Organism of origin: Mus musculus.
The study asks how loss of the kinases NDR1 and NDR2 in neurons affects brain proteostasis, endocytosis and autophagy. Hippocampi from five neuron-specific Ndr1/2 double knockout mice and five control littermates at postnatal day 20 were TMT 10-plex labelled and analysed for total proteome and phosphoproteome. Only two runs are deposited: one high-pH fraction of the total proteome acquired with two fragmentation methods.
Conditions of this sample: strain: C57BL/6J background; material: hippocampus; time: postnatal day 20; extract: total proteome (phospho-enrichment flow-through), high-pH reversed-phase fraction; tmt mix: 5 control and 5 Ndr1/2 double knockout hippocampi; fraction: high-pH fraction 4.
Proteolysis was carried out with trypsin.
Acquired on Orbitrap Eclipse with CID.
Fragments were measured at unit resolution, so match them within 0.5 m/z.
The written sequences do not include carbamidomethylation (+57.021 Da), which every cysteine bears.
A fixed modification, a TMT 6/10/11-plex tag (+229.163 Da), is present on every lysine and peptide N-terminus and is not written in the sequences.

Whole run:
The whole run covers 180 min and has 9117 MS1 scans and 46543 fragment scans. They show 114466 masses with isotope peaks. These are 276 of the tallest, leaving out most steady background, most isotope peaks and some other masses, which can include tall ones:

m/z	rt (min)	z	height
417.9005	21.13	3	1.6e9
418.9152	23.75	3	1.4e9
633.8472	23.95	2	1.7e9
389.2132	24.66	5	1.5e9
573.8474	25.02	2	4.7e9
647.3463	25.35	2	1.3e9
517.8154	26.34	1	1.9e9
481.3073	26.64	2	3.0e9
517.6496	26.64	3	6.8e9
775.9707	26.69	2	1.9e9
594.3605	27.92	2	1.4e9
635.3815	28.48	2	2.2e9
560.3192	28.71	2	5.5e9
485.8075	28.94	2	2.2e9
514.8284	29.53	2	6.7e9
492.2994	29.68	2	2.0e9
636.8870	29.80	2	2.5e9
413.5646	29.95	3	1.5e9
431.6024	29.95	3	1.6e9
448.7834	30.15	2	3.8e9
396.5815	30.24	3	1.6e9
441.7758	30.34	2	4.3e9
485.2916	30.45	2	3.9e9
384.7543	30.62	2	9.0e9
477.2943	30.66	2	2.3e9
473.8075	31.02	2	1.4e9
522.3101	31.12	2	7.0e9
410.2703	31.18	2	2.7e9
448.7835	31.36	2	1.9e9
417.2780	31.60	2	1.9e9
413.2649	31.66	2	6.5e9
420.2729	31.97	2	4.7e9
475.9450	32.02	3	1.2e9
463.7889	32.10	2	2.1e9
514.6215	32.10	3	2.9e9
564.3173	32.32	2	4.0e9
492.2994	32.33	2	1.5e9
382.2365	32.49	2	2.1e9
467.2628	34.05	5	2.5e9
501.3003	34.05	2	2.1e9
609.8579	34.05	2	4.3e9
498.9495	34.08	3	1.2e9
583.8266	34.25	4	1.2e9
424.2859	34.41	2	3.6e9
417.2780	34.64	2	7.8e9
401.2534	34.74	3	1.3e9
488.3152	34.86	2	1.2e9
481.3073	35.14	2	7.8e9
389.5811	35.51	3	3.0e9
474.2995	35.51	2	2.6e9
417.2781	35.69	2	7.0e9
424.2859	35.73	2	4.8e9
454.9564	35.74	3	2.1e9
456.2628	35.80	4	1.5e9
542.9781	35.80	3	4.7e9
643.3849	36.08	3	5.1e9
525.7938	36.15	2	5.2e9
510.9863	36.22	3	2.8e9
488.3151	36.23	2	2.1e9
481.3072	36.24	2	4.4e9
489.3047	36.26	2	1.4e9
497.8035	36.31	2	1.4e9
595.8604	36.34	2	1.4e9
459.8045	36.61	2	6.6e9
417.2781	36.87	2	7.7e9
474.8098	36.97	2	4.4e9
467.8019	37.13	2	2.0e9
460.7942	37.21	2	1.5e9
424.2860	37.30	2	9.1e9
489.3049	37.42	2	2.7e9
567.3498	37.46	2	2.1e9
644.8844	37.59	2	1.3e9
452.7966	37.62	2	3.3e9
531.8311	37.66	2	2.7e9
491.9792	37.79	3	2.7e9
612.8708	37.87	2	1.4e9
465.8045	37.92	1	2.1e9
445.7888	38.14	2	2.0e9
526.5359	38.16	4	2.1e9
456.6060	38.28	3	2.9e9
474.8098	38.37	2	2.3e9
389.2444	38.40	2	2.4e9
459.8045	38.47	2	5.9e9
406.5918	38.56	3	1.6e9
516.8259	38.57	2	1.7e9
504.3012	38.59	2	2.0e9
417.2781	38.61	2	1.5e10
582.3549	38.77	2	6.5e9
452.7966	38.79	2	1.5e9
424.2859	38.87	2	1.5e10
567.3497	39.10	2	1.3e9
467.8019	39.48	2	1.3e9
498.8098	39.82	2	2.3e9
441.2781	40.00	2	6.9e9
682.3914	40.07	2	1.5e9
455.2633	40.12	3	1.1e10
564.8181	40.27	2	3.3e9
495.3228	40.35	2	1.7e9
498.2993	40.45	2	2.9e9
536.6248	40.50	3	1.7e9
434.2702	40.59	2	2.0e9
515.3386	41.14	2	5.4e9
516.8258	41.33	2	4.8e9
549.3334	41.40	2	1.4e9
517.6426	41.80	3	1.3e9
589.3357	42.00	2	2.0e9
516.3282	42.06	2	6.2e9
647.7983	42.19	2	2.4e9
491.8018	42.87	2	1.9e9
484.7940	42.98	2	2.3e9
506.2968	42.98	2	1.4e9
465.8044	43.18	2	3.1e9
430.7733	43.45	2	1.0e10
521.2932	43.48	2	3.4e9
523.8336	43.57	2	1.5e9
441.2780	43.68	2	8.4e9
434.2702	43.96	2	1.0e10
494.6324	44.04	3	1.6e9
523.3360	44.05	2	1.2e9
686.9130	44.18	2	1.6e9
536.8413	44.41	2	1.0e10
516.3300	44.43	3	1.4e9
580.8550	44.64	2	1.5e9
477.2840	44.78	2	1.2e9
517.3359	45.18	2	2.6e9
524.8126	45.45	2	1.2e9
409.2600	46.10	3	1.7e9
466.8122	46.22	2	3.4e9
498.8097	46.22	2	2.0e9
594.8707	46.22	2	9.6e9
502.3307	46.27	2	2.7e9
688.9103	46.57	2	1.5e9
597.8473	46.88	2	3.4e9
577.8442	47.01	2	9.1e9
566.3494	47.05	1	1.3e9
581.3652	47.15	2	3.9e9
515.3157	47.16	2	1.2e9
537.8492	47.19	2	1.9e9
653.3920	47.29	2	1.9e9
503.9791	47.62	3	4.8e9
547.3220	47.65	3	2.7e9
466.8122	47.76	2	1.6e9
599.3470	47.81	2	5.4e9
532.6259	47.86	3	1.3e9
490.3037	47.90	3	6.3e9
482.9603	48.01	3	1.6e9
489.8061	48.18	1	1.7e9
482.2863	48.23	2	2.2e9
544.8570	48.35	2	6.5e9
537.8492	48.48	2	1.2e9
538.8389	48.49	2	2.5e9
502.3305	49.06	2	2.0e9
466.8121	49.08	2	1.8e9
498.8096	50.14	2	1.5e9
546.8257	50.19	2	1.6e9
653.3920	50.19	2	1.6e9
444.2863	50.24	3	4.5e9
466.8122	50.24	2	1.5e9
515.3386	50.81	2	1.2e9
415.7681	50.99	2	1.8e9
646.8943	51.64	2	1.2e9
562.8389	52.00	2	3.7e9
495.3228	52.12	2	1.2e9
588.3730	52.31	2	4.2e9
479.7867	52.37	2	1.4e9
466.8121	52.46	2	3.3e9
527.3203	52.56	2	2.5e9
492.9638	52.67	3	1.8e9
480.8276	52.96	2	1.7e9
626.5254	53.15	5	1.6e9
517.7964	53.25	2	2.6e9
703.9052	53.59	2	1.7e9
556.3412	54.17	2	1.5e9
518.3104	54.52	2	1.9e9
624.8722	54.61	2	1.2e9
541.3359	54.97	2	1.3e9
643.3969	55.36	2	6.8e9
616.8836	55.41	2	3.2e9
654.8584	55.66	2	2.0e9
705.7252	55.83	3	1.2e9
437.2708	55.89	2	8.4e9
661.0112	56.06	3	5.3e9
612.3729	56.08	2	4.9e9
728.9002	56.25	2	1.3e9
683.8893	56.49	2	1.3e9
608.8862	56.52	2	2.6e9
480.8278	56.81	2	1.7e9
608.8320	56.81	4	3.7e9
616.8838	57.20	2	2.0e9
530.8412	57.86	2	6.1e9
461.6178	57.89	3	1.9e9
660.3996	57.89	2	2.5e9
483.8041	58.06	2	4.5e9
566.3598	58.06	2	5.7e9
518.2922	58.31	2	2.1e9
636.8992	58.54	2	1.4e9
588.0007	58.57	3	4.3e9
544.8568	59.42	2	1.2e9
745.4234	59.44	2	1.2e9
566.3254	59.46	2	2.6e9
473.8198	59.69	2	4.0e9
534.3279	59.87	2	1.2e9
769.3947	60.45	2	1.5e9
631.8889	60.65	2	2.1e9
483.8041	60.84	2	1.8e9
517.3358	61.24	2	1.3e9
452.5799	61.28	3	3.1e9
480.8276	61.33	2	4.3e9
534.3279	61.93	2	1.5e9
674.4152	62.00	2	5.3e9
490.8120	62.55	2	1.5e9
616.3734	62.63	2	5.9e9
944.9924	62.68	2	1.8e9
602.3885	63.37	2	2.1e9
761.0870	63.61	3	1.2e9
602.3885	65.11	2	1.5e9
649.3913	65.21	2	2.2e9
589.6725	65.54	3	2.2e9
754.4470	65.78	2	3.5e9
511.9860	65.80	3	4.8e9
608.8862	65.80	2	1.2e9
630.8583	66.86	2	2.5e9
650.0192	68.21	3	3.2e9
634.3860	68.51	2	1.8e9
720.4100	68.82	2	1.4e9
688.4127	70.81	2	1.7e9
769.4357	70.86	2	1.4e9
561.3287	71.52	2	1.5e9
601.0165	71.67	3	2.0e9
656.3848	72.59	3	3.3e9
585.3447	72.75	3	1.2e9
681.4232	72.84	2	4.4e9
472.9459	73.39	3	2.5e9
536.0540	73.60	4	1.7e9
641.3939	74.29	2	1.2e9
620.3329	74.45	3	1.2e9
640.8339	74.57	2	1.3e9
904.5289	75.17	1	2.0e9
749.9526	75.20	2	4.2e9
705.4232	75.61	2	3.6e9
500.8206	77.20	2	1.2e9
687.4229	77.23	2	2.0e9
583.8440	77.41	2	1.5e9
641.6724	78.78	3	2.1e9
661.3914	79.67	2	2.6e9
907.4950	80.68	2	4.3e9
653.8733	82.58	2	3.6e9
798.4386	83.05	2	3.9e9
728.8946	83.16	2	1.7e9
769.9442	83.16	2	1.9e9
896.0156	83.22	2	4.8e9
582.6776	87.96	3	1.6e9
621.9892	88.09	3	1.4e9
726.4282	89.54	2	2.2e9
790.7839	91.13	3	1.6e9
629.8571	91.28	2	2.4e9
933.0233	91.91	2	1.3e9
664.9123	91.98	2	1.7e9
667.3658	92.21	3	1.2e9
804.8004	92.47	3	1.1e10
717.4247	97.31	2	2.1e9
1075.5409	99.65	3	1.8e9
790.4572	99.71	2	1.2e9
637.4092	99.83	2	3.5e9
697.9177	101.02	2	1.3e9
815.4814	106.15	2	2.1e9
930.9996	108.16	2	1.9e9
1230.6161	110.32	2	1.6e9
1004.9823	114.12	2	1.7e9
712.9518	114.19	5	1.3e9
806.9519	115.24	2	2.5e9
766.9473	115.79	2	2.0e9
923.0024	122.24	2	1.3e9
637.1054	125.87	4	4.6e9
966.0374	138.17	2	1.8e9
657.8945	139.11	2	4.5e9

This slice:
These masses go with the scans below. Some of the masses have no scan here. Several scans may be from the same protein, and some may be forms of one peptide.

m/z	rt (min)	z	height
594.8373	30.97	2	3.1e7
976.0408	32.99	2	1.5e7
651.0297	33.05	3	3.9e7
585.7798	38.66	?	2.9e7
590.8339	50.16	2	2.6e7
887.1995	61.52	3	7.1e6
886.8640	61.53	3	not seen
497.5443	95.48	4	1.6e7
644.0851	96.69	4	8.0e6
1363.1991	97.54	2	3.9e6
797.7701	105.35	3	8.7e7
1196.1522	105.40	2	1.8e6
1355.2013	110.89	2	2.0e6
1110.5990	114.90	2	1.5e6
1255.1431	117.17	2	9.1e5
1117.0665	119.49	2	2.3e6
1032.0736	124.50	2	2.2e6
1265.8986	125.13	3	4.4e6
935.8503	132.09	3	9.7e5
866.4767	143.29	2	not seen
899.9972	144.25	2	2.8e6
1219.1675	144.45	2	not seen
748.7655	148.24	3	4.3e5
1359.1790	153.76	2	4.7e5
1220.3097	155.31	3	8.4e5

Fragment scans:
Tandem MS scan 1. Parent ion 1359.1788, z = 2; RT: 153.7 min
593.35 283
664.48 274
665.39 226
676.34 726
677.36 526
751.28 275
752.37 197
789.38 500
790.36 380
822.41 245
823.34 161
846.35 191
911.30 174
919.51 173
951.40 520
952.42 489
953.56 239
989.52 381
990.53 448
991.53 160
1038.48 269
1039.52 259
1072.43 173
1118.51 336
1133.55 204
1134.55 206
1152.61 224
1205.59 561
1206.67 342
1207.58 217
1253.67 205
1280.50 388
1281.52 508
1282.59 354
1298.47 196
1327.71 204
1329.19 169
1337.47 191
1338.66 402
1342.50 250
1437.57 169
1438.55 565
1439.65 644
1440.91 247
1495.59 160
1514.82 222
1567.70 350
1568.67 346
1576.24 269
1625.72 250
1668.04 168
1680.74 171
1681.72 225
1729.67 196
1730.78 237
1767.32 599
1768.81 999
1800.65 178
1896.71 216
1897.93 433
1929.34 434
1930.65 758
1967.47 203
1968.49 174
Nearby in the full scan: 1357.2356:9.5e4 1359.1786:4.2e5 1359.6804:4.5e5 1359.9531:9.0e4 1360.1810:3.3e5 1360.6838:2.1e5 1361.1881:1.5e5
What each peak is:
| m/z | ion |
|---|---|
| 676.34 | y6 |
| 789.38 | y7 +L |
| 989.52 | y9 +AE |
| 1118.51 | y10 +E |
| 1205.59 | y11 +S |
| 1437.57 | y13 +TM |
| 593.35 | b3 +LSY |
| 664.48 | b4 +A |
| 751.28 | b5 +S |
| 822.41 | b6 +A |
| 951.40 | b7 +E |
| 1038.48 | b8 +S |
| 1280.50 | b10 +LE |
| 1133.55 | b9-H2O |
| 823.34 | b6 iso1 |
| 1206.67 | y11 iso1 |
Assignment: LSYASAESLETMSEAELPLGFSR - confident

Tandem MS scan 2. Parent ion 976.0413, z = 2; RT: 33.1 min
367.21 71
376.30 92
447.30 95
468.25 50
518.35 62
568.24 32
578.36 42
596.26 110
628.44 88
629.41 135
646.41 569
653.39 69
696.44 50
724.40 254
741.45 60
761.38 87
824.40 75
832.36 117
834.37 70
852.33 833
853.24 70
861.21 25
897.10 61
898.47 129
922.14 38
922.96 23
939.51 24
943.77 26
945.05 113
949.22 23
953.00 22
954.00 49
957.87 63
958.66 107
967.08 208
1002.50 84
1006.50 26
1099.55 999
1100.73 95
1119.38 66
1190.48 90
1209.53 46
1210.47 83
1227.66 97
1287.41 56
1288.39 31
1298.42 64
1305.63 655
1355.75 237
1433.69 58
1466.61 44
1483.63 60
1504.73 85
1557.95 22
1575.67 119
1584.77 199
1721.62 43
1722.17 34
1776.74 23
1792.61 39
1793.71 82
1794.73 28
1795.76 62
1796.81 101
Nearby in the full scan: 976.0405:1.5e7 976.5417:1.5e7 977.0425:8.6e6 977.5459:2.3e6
What each peak is:
| m/z | ion |
|---|---|
| 376.30 | y1 +K |
| 447.30 | y2 +A |
| 518.35 | y3 +A |
| 646.41 | y4 +Q |
| 761.38 | y5 +D |
| 832.36 | y6 +A |
| 1002.50 | y8 +GL |
| 1099.55 | y9 +P |
| 1227.66 | y10 +Q |
| 1355.75 | y12 +GA |
| 1483.63 | y13 +Q |
| 1584.77 | y14 +T |
| 367.21 | b1 +H |
| 468.25 | b2 +T |
| 596.26 | b3 +Q |
| 653.39 | b4 +G |
| 724.40 | b5 +A |
| 852.33 | b6 +Q |
| 1006.50 | b8 +PG |
| 1190.48 | b10 +LA |
| 1305.63 | b11 +D |
| 1433.69 | b12 +Q |
| 1504.73 | b13 +A |
| 1575.67 | b14 +A |
| 628.44 | y4-H2O |
| 629.41 | y4-NH3 |
| 1209.53 | y10-H2O |
| 578.36 | b3-H2O |
| 834.37 | b6-H2O |
| 568.24 | a3 |
| 696.44 | a5 |
| 824.40 | a6 |
| 967.08 | precursor-H2O++ |
| 853.24 | b6 iso1 |
| 1100.73 | y9 iso1 |
Assignment: HTQGAQPGLADQAAK - confident

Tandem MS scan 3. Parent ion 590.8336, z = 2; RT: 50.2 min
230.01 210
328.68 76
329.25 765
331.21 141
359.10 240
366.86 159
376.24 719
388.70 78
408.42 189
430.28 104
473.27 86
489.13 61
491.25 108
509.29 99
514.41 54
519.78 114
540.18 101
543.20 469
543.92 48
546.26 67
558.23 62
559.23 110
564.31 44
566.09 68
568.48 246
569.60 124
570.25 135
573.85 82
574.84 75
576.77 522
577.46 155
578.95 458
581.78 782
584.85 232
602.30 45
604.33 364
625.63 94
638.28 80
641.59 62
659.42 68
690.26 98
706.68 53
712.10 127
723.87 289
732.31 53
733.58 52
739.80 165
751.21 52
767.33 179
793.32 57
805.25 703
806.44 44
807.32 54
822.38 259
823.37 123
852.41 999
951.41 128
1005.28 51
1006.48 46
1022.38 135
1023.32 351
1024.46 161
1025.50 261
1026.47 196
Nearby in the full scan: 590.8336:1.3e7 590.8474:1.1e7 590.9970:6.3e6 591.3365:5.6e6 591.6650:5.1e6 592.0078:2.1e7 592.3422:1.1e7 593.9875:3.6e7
What each peak is: nothing assigned
Assignment: no reliable match

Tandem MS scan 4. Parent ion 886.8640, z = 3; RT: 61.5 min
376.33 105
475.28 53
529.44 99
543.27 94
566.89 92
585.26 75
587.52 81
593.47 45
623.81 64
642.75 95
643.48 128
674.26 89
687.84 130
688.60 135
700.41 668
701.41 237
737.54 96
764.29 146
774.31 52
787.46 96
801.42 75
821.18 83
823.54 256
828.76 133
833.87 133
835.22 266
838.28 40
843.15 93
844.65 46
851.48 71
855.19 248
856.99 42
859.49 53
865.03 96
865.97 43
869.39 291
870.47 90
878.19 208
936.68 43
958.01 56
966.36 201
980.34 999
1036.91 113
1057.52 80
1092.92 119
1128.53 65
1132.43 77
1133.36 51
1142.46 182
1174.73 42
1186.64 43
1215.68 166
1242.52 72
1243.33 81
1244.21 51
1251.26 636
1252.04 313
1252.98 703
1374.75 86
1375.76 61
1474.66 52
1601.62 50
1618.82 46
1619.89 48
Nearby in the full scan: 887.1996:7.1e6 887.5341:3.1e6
What each peak is:
| m/z | ion |
|---|---|
| 376.33 | y1 +K |
| 475.28 | y2 +V |
| 700.41 | y4 +PQ |
| 1057.52 | y5 +K |
| 529.44 | y5++ |
| 593.47 | y6++ +Q |
| 642.75 | y7++ +V |
| 764.29 | y9++ +LE |
| 828.76 | y10++ +E |
| 936.68 | y12++ +SE |
| 1036.91 | y14++ +AE |
| 587.52 | b1 +K |
| 787.46 | b3 +AE |
| 1132.43 | b6 +SEE |
| 566.89 | b6++ |
| 1374.75 | b8 +LE |
| 687.84 | b8++ |
| 737.54 | b9++ +V |
| 801.42 | b10++ +Q |
| 980.34 | b11++ +K |
| 1092.92 | b13++ +PQ |
| 1142.46 | b14++ +V |
| 701.41 | y4 iso1 |
| 1133.36 | b6 iso1 |
| 1375.76 | b8 iso1 |
Assignment: KAESEELEVQKPQVK - confident

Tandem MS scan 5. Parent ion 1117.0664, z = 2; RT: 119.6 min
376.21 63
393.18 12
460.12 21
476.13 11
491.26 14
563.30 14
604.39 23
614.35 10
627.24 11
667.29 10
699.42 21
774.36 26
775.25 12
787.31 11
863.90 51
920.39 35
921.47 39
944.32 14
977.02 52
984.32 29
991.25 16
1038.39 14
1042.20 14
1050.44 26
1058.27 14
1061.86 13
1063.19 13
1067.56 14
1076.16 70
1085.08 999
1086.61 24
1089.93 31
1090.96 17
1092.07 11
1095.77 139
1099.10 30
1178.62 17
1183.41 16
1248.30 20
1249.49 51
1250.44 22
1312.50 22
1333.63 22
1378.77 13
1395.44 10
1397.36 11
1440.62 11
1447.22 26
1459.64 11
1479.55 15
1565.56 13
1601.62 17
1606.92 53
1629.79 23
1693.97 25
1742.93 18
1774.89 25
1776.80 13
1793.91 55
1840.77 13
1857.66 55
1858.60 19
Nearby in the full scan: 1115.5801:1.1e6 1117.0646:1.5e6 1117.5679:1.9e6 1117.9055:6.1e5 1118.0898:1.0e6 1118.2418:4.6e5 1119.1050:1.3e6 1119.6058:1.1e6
What each peak is:
| m/z | ion |
|---|---|
| 376.21 | y1 +K |
| 604.39 | y3 +LD |
| 774.36 | y5 +GI |
| 921.47 | y6 +F |
| 1050.44 | y7 +E |
| 1249.49 | y9 +AQ |
| 1606.92 | y12 +PME |
| 1693.97 | y13 +S |
| 984.32 | b6 |
| 1312.50 | b9 +AQE |
| 1629.79 | b12 +FGI |
| 1857.66 | b14 +LD |
| 699.42 | y4-H2O |
| 775.25 | y5 iso1 |
| 1250.44 | y9 iso1 |
| 1858.60 | b14 iso1 |
Assignment: YM[+15.9949]SPMEAQEFGILDK - confident

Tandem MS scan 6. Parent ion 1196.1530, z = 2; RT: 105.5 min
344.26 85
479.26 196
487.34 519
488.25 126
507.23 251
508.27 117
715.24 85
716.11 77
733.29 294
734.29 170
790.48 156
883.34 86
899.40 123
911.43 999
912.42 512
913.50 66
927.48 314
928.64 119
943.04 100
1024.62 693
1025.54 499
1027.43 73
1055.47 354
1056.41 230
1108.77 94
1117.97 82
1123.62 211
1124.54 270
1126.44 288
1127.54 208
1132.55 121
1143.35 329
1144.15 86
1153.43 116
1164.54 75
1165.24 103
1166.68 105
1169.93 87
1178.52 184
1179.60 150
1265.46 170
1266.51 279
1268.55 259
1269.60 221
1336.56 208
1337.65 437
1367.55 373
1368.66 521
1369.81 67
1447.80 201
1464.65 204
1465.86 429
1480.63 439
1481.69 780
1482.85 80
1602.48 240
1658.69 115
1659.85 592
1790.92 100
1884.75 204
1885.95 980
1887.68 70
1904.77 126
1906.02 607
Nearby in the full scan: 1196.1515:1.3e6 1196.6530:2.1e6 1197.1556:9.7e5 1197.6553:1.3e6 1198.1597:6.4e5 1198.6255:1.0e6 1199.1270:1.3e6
What each peak is:
| m/z | ion |
|---|---|
| 487.34 | y4 |
| 911.43 | y8 |
| 1123.62 | y10 +VL |
| 1464.65 | y14 |
| 943.04 | y18++ |
| 344.26 | b1 +N |
| 507.23 | b2 +Y |
| 733.29 | b4 +PE |
| 790.48 | b5 +G |
| 927.48 | b6 +H |
| 1055.47 | b7 +Q |
| 1126.44 | b8 +A |
| 1268.55 | b10 +AA |
| 1367.55 | b11 +V |
| 1480.63 | b12 +L |
| 1447.80 | y14-NH3 |
| 479.26 | a2 |
| 899.40 | a6 |
| 1027.43 | a7 |
| 715.24 | b4-H2O or y6 |
| 1024.62 | y9 or y19++ |
| 1658.69 | y16 or b14-H2O |
| 488.25 | y4 iso1 |
| 734.29 | b4 iso1 |
| 912.42 | y8 iso1 |
| 928.64 | b6 iso1 |
| 1056.41 | b7 iso1 |
| 1127.54 | b8 iso1 |
| 1269.60 | b10 iso1 |
Assignment: NYPEGHQAAAVLPVLDLAQR - confident

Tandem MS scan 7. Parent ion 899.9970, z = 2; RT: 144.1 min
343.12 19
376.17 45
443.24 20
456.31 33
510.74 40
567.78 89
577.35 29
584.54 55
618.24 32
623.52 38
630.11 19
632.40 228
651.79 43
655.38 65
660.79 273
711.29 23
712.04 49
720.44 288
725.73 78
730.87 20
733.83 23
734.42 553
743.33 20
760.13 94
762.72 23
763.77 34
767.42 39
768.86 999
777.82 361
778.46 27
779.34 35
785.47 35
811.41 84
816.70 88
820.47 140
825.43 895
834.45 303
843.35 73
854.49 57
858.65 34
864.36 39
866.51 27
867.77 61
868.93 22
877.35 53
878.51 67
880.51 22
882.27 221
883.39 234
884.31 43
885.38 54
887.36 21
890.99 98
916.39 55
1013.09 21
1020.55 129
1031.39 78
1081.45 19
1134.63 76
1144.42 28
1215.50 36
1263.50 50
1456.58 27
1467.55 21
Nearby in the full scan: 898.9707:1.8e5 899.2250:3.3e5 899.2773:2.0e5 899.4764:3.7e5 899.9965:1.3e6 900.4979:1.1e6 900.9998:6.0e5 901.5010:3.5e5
What each peak is:
| m/z | ion |
|---|---|
| 779.34 | y7 |
| 916.39 | y8 +H |
| 1031.39 | y9 +D |
| 1144.42 | y10 +I |
| 1215.50 | y11 +A |
| 343.12 | b1 +L |
| 456.31 | b2 +I |
| 655.38 | b4 +QA |
| 883.39 | b6 +ID |
| 1020.55 | b7 +H |
| 1134.63 | b8 +N |
| 567.78 | b8++ |
| 1263.50 | b9 +E |
| 632.40 | b9++ |
| 660.79 | b10++ +G |
| 734.42 | b11++ +F |
| 777.82 | b12++ +S |
| 834.45 | b13++ +L |
| 866.51 | b6-NH3 |
| 768.86 | b12-H2O++ |
| 825.43 | b13-H2O++ |
| 890.99 | precursor-H2O++ |
| 884.31 | b6 iso1 |
Assignment: LIQAIDHNEGFSLI - confident

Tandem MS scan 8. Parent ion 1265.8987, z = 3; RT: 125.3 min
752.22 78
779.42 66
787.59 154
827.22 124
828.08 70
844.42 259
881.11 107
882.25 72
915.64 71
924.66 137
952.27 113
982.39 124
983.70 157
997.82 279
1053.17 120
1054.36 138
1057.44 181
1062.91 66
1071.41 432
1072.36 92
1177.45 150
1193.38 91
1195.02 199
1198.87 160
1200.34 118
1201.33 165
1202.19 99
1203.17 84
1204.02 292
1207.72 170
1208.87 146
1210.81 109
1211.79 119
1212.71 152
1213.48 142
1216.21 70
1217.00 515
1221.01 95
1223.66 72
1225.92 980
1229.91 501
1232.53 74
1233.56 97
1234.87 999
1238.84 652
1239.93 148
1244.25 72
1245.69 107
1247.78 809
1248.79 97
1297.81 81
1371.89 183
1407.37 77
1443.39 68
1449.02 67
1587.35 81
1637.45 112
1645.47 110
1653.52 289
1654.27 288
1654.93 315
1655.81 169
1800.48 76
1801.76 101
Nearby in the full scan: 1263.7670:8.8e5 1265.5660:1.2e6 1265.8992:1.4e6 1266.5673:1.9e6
What each peak is: nothing assigned
Assignment: unidentified

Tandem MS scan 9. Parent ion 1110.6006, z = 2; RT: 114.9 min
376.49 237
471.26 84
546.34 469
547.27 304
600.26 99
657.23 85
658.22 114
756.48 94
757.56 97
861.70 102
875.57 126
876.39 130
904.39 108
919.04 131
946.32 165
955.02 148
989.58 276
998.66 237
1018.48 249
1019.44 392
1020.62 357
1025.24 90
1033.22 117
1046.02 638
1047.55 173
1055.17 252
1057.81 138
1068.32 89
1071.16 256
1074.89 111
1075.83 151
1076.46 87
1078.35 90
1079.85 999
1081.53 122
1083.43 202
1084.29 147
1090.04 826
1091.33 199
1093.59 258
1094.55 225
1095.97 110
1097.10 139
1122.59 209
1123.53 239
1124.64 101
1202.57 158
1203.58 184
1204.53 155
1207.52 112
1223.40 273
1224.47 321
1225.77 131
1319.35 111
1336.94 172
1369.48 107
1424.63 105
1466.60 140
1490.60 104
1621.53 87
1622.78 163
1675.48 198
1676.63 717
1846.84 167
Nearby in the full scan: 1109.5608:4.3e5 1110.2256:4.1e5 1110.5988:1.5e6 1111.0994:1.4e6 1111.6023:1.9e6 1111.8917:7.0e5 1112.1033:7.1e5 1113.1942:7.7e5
What each peak is: nothing assigned
Assignment: unknown

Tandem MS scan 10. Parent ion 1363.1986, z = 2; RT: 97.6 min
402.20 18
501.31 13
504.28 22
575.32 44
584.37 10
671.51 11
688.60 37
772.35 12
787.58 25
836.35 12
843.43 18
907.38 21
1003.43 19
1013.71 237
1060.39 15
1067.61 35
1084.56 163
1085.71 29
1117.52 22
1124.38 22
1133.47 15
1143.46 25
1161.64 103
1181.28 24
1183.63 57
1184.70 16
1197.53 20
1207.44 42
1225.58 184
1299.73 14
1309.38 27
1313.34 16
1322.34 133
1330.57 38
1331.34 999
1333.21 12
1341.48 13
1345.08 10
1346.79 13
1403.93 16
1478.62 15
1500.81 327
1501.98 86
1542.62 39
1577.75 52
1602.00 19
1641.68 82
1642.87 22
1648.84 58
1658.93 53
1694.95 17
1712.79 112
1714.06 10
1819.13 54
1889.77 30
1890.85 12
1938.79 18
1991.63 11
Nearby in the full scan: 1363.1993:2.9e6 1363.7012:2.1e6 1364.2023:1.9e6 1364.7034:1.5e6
What each peak is:
| m/z | ion |
|---|---|
| 504.28 | y2 +QK |
| 575.32 | y3 +A |
| 688.60 | y4 +L |
| 787.58 | y5 +V |
| 1013.71 | y7 +PE |
| 1084.56 | y8 +A |
| 1183.63 | y9 +V |
| 1346.79 | y10 +Y |
| 1500.81 | y12 +PG |
| 1658.93 | y14 +GT |
| 1819.13 | y15 +C |
| 1889.77 | y16 +A |
| 907.38 | b7 |
| 1124.38 | b9 +CG |
| 1225.58 | b10 +T |
| 1322.34 | b11 +P |
| 1542.62 | b13 +GY |
| 1641.68 | b14 +V |
| 1712.79 | b15 +A |
| 1938.79 | b17 +PE |
| 1207.44 | b10-H2O |
| 1085.71 | y8 iso1 |
| 1184.70 | y9 iso1 |
| 1501.98 | y12 iso1 |
| 1642.87 | b14 iso1 |
| 1890.85 | y16 iso1 |
Assignment: GDVM[+15.9949]STACGTPGYVAPEVLAQK - confident

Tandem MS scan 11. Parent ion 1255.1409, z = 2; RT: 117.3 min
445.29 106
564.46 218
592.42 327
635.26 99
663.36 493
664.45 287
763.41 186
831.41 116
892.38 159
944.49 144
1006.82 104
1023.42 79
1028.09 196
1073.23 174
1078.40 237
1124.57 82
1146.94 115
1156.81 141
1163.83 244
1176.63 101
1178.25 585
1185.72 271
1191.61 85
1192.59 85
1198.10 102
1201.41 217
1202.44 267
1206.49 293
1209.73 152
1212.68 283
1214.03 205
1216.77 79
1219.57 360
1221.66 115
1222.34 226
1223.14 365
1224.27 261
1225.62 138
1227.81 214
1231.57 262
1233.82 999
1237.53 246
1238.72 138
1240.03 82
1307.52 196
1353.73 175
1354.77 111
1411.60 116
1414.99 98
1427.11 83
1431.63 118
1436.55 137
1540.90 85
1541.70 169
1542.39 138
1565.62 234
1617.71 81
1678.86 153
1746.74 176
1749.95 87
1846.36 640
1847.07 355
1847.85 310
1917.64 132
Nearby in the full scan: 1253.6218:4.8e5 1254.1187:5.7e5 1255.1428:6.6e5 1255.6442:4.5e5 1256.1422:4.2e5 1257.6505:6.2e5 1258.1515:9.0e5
What each peak is:
| m/z | ion |
|---|---|
| 763.41 | y4 |
| 892.38 | y5 +E |
| 1078.40 | y6 +W |
| 1206.49 | y7 +Q |
| 1307.52 | y8 +T |
| 1436.55 | y9 +E |
| 1565.62 | y10 +E |
| 1678.86 | y11 +L |
| 1749.95 | y12 +A |
| 1847.07 | y13 +P |
| 445.29 | b2 +TN |
| 592.42 | b3 +F |
| 663.36 | b4 +A |
| 831.41 | b6 +PA |
| 944.49 | b7 +L |
| 1202.44 | b9 +EE |
| 1431.63 | b11 +TQ |
| 1617.71 | b12 +W |
| 1746.74 | b13 +E |
| 1185.72 | b9-NH3 |
| 564.46 | a3 |
| 635.26 | a4 |
Assignment: TNFAPALEETQWEVCQK - confident

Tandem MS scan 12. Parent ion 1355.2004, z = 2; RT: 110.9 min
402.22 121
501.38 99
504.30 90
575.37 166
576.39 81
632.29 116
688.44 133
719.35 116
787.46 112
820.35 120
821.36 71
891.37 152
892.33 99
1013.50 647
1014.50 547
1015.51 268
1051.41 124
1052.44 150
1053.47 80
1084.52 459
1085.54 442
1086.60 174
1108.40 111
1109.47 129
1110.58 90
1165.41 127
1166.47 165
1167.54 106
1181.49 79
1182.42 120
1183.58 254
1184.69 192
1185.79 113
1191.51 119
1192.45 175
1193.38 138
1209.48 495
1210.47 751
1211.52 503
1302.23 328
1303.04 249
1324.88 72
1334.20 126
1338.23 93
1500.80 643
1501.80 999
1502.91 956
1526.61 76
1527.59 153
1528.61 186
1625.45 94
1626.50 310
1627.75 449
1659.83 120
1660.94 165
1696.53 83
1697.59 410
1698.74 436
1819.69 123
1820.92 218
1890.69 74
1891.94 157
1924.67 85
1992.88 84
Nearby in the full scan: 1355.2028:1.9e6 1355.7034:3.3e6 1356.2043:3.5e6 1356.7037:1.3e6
Compared with scan 10, this peptide measures about 16.00 Da lighter. The peaks in common include scan 10's y2, y3, y4, y5, y7, y8, y9 and y12. Shifted by that mass: scan 10's b7 to 891.37, b9 to 1108.40, b10 to 1209.48, b13 to 1526.61, b14 to 1625.45.
What each peak is:
| m/z | ion |
|---|---|
| 504.30 | y2 +QK |
| 575.37 | y3 +A |
| 688.44 | y4 +L |
| 787.46 | y5 +V |
| 1013.50 | y7 +PE |
| 1084.52 | y8 +A |
| 1183.58 | y9 +V |
| 1500.80 | y12 +PGY |
| 402.22 | b2 +GD |
| 501.38 | b3 +V |
| 632.29 | b4 +M |
| 719.35 | b5 +S |
| 820.35 | b6 +T |
| 891.37 | b7 +A |
| 1051.41 | b8 +C |
| 1108.40 | b9 +G |
| 1209.48 | b10 +T |
| 1526.61 | b13 +PGY |
| 1625.45 | b14 +V |
| 1696.53 | b15 +A |
| 1166.47 | y9-NH3 |
| 1191.51 | b10-H2O |
| 1181.49 | a10 |
| 576.39 | y3 iso1 |
| 821.36 | b6 iso1 |
| 892.33 | b7 iso1 |
| 1167.54 | y9-NH3 iso1 |
| 1184.69 | y9 iso1 |
Assignment: GDVMSTACGTPGYVAPEVLAQK - confident

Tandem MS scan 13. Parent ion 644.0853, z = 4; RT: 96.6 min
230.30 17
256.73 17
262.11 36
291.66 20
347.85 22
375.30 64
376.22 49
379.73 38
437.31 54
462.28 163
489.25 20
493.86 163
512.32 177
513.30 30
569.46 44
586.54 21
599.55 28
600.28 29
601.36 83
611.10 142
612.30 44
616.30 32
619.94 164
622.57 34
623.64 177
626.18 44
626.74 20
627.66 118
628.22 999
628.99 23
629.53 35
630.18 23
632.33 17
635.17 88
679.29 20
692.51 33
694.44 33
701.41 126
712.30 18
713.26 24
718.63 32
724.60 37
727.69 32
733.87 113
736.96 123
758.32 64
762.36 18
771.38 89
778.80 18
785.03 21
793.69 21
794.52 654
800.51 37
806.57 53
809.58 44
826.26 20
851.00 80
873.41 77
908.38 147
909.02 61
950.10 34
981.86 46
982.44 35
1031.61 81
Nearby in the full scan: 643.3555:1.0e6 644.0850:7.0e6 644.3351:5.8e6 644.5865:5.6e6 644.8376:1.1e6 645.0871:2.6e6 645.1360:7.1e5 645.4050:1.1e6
What each peak is:
| m/z | ion |
|---|---|
| 262.11 | y2 +SR |
| 375.30 | y3 +L |
| 512.32 | y4 +H |
| 758.32 | y6 +M[+15.9949]V |
| 873.41 | y7 +D |
| 493.86 | y8++ +L |
| 679.29 | b4 |
| 462.28 | b6++ +ED |
| 619.94 | b9++ +TLT |
| 701.41 | b10++ +Y |
| 736.96 | b11++ +A |
| 794.52 | b12++ +D |
| 851.00 | b13++ +L |
| 908.38 | b14++ +D |
| 1031.61 | b16++ +M[+15.9949]V |
| 733.87 | b17+++ +H |
| 771.38 | b18+++ +L |
| 611.10 | y5 or b9-H2O++ |
| 513.30 | y4 iso1 |
Assignment: VPRPEDTLTYADLDM[+15.9949]VHLSR - confident

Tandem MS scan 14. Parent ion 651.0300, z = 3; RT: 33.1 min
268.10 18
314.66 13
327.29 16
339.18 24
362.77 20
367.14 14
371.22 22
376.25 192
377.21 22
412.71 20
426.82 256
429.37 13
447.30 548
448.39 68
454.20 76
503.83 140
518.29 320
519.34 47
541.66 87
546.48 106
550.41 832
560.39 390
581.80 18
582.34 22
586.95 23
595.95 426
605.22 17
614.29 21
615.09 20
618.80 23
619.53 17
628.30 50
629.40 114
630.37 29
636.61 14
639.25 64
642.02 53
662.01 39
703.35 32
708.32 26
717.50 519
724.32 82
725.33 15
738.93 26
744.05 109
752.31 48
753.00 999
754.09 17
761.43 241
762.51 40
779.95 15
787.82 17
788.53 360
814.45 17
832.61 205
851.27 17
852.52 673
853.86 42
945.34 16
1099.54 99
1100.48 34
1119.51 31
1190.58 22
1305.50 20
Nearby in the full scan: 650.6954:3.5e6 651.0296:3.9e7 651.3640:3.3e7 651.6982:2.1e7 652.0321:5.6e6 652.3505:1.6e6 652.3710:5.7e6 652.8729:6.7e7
The same neutral mass as scan 2, at another charge and at about the same time. Recurring here: scan 2's b10, b11, y1, y2, y3, y5, y6 and y9.
What each peak is:
| m/z | ion |
|---|---|
| 376.25 | y1 +K |
| 447.30 | y2 +A |
| 518.29 | y3 +A |
| 761.43 | y5 +DQ |
| 832.61 | y6 +A |
| 1099.54 | y9 +PGL |
| 550.41 | y9++ |
| 614.29 | y10++ +Q |
| 724.32 | b5 |
| 362.77 | b5++ |
| 852.52 | b6 +Q |
| 426.82 | b6++ |
| 503.83 | b8++ +PG |
| 1119.51 | b9 +L |
| 560.39 | b9++ |
| 1190.58 | b10 +A |
| 595.95 | b10++ |
| 1305.50 | b11 +D |
| 717.50 | b12++ +Q |
| 753.00 | b13++ +A |
| 788.53 | b14++ +A |
| 628.30 | y4-H2O |
| 629.40 | y4-NH3 |
| 586.95 | b10-H2O++ |
| 708.32 | b12-H2O++ |
| 744.05 | b13-H2O++ |
| 339.18 | a1 |
| 541.66 | y9-H2O++ or y9-NH3++ |
| 377.21 | y1 iso1 |
| 448.39 | y2 iso1 |
| 519.34 | y3 iso1 |
| 630.37 | y4-NH3 iso1 |
| 725.33 | b5 iso1 |
| 762.51 | y5 iso1 |
| 1100.48 | y9 iso1 |
Assignment: HTQGAQPGLADQAAK - confident

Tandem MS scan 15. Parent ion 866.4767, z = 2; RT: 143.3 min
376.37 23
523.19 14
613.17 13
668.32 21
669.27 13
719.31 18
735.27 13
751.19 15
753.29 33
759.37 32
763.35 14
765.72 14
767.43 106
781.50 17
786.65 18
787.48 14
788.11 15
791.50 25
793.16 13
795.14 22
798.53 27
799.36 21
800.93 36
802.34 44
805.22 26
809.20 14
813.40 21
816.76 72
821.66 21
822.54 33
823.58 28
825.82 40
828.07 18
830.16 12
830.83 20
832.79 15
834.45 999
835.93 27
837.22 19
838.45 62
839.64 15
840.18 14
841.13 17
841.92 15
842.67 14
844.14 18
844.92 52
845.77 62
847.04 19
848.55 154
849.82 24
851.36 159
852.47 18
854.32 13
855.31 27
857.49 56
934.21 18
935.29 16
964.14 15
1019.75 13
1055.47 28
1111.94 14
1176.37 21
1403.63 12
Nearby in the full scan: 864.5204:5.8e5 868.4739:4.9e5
What each peak is:
| m/z | ion |
|---|---|
| 798.53 | b5 |
| 1055.47 | b7 +QE |
| 857.49 | precursor-H2O++ |
Assignment: VNLLEQELM[+15.9949]ELR - fairly confident

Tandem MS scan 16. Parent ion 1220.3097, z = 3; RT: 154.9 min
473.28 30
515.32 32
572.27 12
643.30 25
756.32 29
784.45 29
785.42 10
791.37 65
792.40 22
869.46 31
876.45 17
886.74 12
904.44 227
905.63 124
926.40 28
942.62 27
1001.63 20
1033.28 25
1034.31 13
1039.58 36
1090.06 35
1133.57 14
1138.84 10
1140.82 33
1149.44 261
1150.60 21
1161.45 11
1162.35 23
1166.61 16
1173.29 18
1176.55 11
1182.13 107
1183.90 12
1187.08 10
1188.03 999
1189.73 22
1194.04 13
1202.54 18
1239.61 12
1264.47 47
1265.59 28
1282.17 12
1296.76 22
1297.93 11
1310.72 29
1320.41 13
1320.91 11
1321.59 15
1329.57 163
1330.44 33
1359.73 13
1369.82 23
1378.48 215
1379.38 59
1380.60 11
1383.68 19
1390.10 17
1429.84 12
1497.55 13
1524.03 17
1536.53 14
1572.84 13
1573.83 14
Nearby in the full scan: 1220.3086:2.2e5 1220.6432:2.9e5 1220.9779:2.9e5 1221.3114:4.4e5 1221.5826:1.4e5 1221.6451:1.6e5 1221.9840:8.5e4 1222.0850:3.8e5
What each peak is:
| m/z | ion |
|---|---|
| 473.28 | y2 +PK |
| 784.45 | y5 +PLT |
| 942.62 | y7 +GT |
| 1296.76 | y11 |
| 1149.44 | y20++ |
| 1329.57 | y23++ +PPS[+79.9663] |
| 1378.48 | y24++ +P |
| 515.32 | b3 +GLD |
| 791.37 | b5 +FE |
| 904.44 | b6 +I |
| 1182.13 | b19++ |
| 1033.28 | b17-H3PO4++ |
| 1090.06 | b18-H3PO4++ |
| 1188.03 | precursor-H3PO4+++ |
| 785.42 | y5 iso1 |
| 792.40 | b5 iso1 |
| 905.63 | b6 iso1 |
| 1297.93 | y11 iso1 |
Assignment: GLDFEIPPPS[+79.9663]PPLNLHELSGPAEGTPLTPK - leaning

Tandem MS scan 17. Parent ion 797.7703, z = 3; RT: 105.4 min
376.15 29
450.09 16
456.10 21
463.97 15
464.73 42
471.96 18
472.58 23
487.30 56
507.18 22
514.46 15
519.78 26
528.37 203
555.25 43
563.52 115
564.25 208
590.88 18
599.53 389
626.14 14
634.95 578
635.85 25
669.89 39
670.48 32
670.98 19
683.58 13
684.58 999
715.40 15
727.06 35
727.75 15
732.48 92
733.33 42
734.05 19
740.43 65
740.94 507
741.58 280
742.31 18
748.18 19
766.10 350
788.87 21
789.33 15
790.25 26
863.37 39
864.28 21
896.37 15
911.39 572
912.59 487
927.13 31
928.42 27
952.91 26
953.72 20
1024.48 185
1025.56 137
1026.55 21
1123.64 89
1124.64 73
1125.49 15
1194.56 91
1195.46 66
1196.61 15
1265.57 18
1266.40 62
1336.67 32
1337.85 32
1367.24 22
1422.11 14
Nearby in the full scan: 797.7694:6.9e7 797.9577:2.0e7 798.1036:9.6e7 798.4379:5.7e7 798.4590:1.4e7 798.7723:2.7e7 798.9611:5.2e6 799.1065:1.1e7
Same neutral mass as scan 6, at another charge and at about the same time. Recurring here: scan 6's b2, b5, y4, y8 and y10.
What each peak is:
| m/z | ion |
|---|---|
| 487.30 | y4 |
| 911.39 | y8 |
| 1123.64 | y10 +VL |
| 1194.56 | y11 +A |
| 1336.67 | y13 +AA |
| 507.18 | b2 +NY |
| 790.25 | b5 +PEG |
| 528.37 | b7++ +HQ |
| 564.25 | b8++ +A |
| 599.53 | b9++ +A |
| 634.95 | b10++ +A |
| 684.58 | b11++ +V |
| 740.94 | b12++ +L |
| 952.91 | b16++ |
| 1024.48 | y9 or y19++ |
| 1124.64 | y10 iso1 |
| 1195.46 | y11 iso1 |
| 1337.85 | y13 iso1 |
Assignment: NYPEGHQAAAVLPVLDLAQR - confident

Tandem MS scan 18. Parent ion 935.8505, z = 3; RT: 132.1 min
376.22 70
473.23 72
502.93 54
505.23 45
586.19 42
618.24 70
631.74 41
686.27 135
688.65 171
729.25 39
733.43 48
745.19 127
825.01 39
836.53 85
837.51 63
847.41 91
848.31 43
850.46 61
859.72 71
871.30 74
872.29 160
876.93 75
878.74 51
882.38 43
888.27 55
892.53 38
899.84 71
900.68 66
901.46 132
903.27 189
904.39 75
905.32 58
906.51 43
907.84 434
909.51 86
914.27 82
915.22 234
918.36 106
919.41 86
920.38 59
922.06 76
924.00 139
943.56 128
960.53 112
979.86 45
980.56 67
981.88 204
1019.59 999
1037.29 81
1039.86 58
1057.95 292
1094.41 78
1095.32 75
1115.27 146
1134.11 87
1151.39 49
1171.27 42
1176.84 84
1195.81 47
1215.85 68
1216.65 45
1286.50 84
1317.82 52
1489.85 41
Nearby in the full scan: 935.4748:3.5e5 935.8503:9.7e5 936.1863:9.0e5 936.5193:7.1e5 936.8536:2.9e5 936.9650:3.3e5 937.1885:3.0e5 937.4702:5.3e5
What each peak is:
| m/z | ion |
|---|---|
| 376.22 | y1 +K |
| 505.23 | y2 +E |
| 618.24 | y3 +L |
| 733.43 | y4 +D |
| 847.41 | y5 +N |
| 960.53 | y6 +L |
| 1317.82 | y9 +TQQ |
| 901.46 | y13++ |
| 502.93 | b6++ |
| 688.65 | b9++ +EEL |
| 745.19 | b10++ +I |
| 859.72 | b12++ +TQ |
| 1037.29 | b15++ +QLN |
| 1151.39 | b17++ +DL |
| 1215.85 | b18++ +E |
| 943.56 | y6-NH3 |
| 848.31 | y5 iso1 |
Assignment: LRYLNDEELITQQLNDLEK - confident

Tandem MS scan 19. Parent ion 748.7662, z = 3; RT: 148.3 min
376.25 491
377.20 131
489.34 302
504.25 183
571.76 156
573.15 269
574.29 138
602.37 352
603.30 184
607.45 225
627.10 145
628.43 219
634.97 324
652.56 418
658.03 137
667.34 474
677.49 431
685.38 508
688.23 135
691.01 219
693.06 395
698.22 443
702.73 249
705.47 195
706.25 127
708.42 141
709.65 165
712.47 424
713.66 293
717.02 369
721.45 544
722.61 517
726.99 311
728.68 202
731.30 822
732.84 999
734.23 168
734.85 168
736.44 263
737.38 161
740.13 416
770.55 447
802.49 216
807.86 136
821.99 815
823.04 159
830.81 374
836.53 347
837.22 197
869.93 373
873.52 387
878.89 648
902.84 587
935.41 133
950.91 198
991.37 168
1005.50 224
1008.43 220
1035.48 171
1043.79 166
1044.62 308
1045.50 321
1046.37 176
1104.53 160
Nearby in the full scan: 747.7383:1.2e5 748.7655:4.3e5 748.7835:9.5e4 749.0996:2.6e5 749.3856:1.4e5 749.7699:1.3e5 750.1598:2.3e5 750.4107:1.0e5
What each peak is:
| m/z | ion |
|---|---|
| 376.25 | y1 +K |
| 489.34 | y2 +L |
| 602.37 | y3 +L |
| 731.30 | y4 +E |
| 802.49 | y5 +A |
| 836.53 | y12++ |
| 950.91 | y14++ +IN[+0.9840] |
| 573.15 | b3 +DIN[+0.9840] |
| 607.45 | b8++ |
| 658.03 | b9++ +T |
| 821.99 | b12++ +QAE |
| 878.89 | b13++ +L |
| 935.41 | b14++ +L |
| 377.20 | y1 iso1 |
| 603.30 | y3 iso1 |
Assignment: DIN[+0.9840]RLLEETQAELLK - fairly confident

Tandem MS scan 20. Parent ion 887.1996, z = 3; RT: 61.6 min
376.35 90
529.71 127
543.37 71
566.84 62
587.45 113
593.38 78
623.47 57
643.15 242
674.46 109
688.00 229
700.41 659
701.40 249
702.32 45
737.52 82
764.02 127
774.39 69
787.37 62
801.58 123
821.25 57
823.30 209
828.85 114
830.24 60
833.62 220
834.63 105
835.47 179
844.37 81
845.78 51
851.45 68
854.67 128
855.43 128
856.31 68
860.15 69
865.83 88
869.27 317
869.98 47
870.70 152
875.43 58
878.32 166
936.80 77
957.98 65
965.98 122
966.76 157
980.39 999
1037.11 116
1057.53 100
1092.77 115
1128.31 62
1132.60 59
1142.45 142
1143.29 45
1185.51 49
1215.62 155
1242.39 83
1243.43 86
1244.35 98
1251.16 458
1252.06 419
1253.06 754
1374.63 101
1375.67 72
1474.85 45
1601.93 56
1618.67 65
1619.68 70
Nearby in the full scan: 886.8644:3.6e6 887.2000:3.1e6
What each peak is:
| m/z | ion |
|---|---|
| 376.35 | y1 +K |
| 700.41 | y4 +PQV |
| 1057.53 | y5 +K |
| 529.71 | y5++ |
| 593.38 | y6++ +Q |
| 643.15 | y7++ +V |
| 764.02 | y9++ +LE |
| 828.85 | y10++ +E |
| 936.80 | y12++ +SE |
| 587.45 | b1 +K |
| 787.37 | b3 +AE |
| 1132.60 | b6 +SEE |
| 566.84 | b6++ |
| 623.47 | b7++ +L |
| 1374.63 | b8 +E |
| 688.00 | b8++ |
| 737.52 | b9++ +V |
| 1601.93 | b10 +Q |
| 801.58 | b10++ |
| 980.39 | b11++ +K |
| 1092.77 | b13++ +PQ |
| 1142.45 | b14++ +V |
| 701.40 | y4 iso1 |
| 1375.67 | b8 iso1 |
Assignment: KAESEELEVQKPQVK selected as M+1 - confident

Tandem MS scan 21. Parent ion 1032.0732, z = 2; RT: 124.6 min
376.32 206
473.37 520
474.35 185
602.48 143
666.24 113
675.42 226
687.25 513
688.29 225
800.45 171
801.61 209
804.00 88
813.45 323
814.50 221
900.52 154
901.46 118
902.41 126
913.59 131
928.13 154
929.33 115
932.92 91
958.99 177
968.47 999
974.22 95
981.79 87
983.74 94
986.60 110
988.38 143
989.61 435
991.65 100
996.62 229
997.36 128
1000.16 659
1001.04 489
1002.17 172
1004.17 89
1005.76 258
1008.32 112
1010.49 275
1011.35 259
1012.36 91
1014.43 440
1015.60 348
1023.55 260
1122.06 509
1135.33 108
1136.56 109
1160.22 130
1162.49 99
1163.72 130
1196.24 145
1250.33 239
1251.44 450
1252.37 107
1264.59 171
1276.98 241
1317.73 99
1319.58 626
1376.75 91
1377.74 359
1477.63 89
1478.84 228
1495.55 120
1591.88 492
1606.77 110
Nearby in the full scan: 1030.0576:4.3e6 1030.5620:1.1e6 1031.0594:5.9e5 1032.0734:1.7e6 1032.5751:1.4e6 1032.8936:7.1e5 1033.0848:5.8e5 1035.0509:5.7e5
What each peak is:
| m/z | ion |
|---|---|
| 376.32 | y1 +K |
| 473.37 | y2 +P |
| 813.45 | y5 +LNL |
| 1162.49 | y8 +YAD |
| 1376.75 | y10 +IT |
| 687.25 | b4 |
| 800.45 | b5 +I |
| 1135.33 | b8 +TYA |
| 1477.63 | b11 +DLN |
| 474.35 | y2 iso1 |
| 688.29 | b4 iso1 |
Assignment: DINDITYADLNLPK - confident

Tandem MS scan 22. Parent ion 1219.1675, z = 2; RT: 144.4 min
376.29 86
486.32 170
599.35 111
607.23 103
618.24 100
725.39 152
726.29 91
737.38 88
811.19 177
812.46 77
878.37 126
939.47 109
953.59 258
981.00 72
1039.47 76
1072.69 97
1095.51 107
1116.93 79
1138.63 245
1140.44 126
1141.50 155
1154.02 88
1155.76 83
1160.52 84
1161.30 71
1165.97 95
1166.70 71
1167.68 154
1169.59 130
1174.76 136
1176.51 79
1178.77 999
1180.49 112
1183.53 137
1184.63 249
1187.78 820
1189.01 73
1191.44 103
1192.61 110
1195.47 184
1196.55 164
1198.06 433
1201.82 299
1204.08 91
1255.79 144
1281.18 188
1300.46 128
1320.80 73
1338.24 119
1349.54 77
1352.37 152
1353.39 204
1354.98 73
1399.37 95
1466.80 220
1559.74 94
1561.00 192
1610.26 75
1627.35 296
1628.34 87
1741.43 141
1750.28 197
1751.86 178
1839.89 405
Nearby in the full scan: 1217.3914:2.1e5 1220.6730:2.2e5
What each peak is:
| m/z | ion |
|---|---|
| 939.47 | y9 |
| 1198.06 | y11 +EE |
| 1466.80 | y14 +IVG |
| 486.32 | b2 +QQ |
| 599.35 | b3 +L |
| 811.19 | b5 +PD |
| 1183.53 | b8 +CIV |
| 953.59 | b6-H2O |
| 1166.70 | b8-NH3 |
Assignment: QQLPDCIVGEEGLILTPLGR - fairly confident

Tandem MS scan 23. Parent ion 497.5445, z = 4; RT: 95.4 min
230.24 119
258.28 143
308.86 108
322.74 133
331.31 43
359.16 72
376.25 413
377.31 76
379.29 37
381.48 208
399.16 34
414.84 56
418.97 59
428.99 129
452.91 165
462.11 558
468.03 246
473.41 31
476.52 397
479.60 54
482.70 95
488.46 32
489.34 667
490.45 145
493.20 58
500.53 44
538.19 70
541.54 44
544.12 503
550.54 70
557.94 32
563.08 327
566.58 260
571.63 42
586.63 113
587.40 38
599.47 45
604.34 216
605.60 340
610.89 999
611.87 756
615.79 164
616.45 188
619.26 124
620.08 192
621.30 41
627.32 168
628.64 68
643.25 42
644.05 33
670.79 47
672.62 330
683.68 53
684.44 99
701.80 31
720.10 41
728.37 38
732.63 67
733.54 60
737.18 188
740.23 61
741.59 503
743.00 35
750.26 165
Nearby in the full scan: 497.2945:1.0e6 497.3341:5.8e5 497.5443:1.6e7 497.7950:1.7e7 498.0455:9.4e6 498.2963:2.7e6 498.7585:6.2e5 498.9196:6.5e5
What each peak is:
| m/z | ion |
|---|---|
| 376.25 | y1 +K |
| 489.34 | y2 +L |
| 604.34 | y3 +D |
| 566.58 | y7++ |
| 615.79 | y8++ +V |
| 672.62 | y9++ +L |
| 737.18 | y10++ +E |
| 359.16 | b1 +E |
| 258.28 | b2++ +R |
| 322.74 | b3++ +E |
| 428.99 | b5++ +LV |
| 381.48 | b7+++ +ER |
| 462.11 | b9+++ +LE |
| 750.26 | b10++ +D |
| 627.32 | b3-NH3 |
| 377.31 | y1 iso1 |
| 490.45 | y2 iso1 |
Assignment: ERELVERLEDLK - confident

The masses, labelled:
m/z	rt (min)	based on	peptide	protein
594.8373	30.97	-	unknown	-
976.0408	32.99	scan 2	HTQGAQPGLADQAAK	Srcin1
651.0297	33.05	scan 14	HTQGAQPGLADQAAK	Srcin1
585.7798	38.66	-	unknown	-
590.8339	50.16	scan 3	unknown	-
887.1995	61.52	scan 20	KAESEELEVQKPQVK selected as M+1	Srcin1
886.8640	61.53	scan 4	KAESEELEVQKPQVK	Srcin1
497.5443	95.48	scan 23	ERELVERLEDLK	Mcu
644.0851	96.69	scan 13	VPRPEDTLTYADLDM[+15.9949]VHLSR	Sirpa
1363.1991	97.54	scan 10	GDVM[+15.9949]STACGTPGYVAPEVLAQK	Camk1d
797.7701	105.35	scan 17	NYPEGHQAAAVLPVLDLAQR	Ndufv2
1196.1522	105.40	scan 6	NYPEGHQAAAVLPVLDLAQR	Ndufv2
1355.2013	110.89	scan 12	GDVMSTACGTPGYVAPEVLAQK	Camk1d
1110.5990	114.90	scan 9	unknown	-
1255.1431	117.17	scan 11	TNFAPALEETQWEVCQK	Lzts1
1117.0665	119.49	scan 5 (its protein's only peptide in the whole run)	YM[+15.9949]SPMEAQEFGILDK	Clpp (rests on one peptide)
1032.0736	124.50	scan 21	DINDITYADLNLPK	Sirpa
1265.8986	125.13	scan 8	unknown	-
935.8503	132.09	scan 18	LRYLNDEELITQQLNDLEK	Srcin1
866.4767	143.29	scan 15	VNLLEQELM[+15.9949]ELR	Lzts1
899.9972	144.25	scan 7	LIQAIDHNEGFSLI	Herc4
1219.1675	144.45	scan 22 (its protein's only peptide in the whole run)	QQLPDCIVGEEGLILTPLGR	Smpd4 (rests on one peptide)
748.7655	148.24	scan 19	DIN[+0.9840]RLLEETQAELLK	Srcin1
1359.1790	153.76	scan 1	LSYASAESLETMSEAELPLGFSR	Srcin1
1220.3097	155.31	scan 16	GLDFEIPPPS[+79.9663]PPLNLHELSGPAEGTPLTPK (uncertain)	Srcin1, if the peptide is right

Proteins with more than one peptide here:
- Scans 1, 2, 4, 14, 18, 19 and 20: 5 peptides of SRC kinase signaling inhibitor 1 (Srcin1, Q9QWI6). These scans cover residues 189-226, 787-805, 996-1010 and 1107-1121 of its 1250 residues. Scan 16 may belong here too.
- Scans 11 and 15: 2 peptides of Leucine zipper putative tumor suppressor 1 (Lzts1, P60853). These scans cover residues 369-385 and 466-477 of its 599 residues.
- Scans 13 and 21: 2 peptides of Tyrosine-protein phosphatase non-receptor type substrate 1 (Sirpa, P97797). These scans cover residues 434-447 and 472-491 of its 513 residues.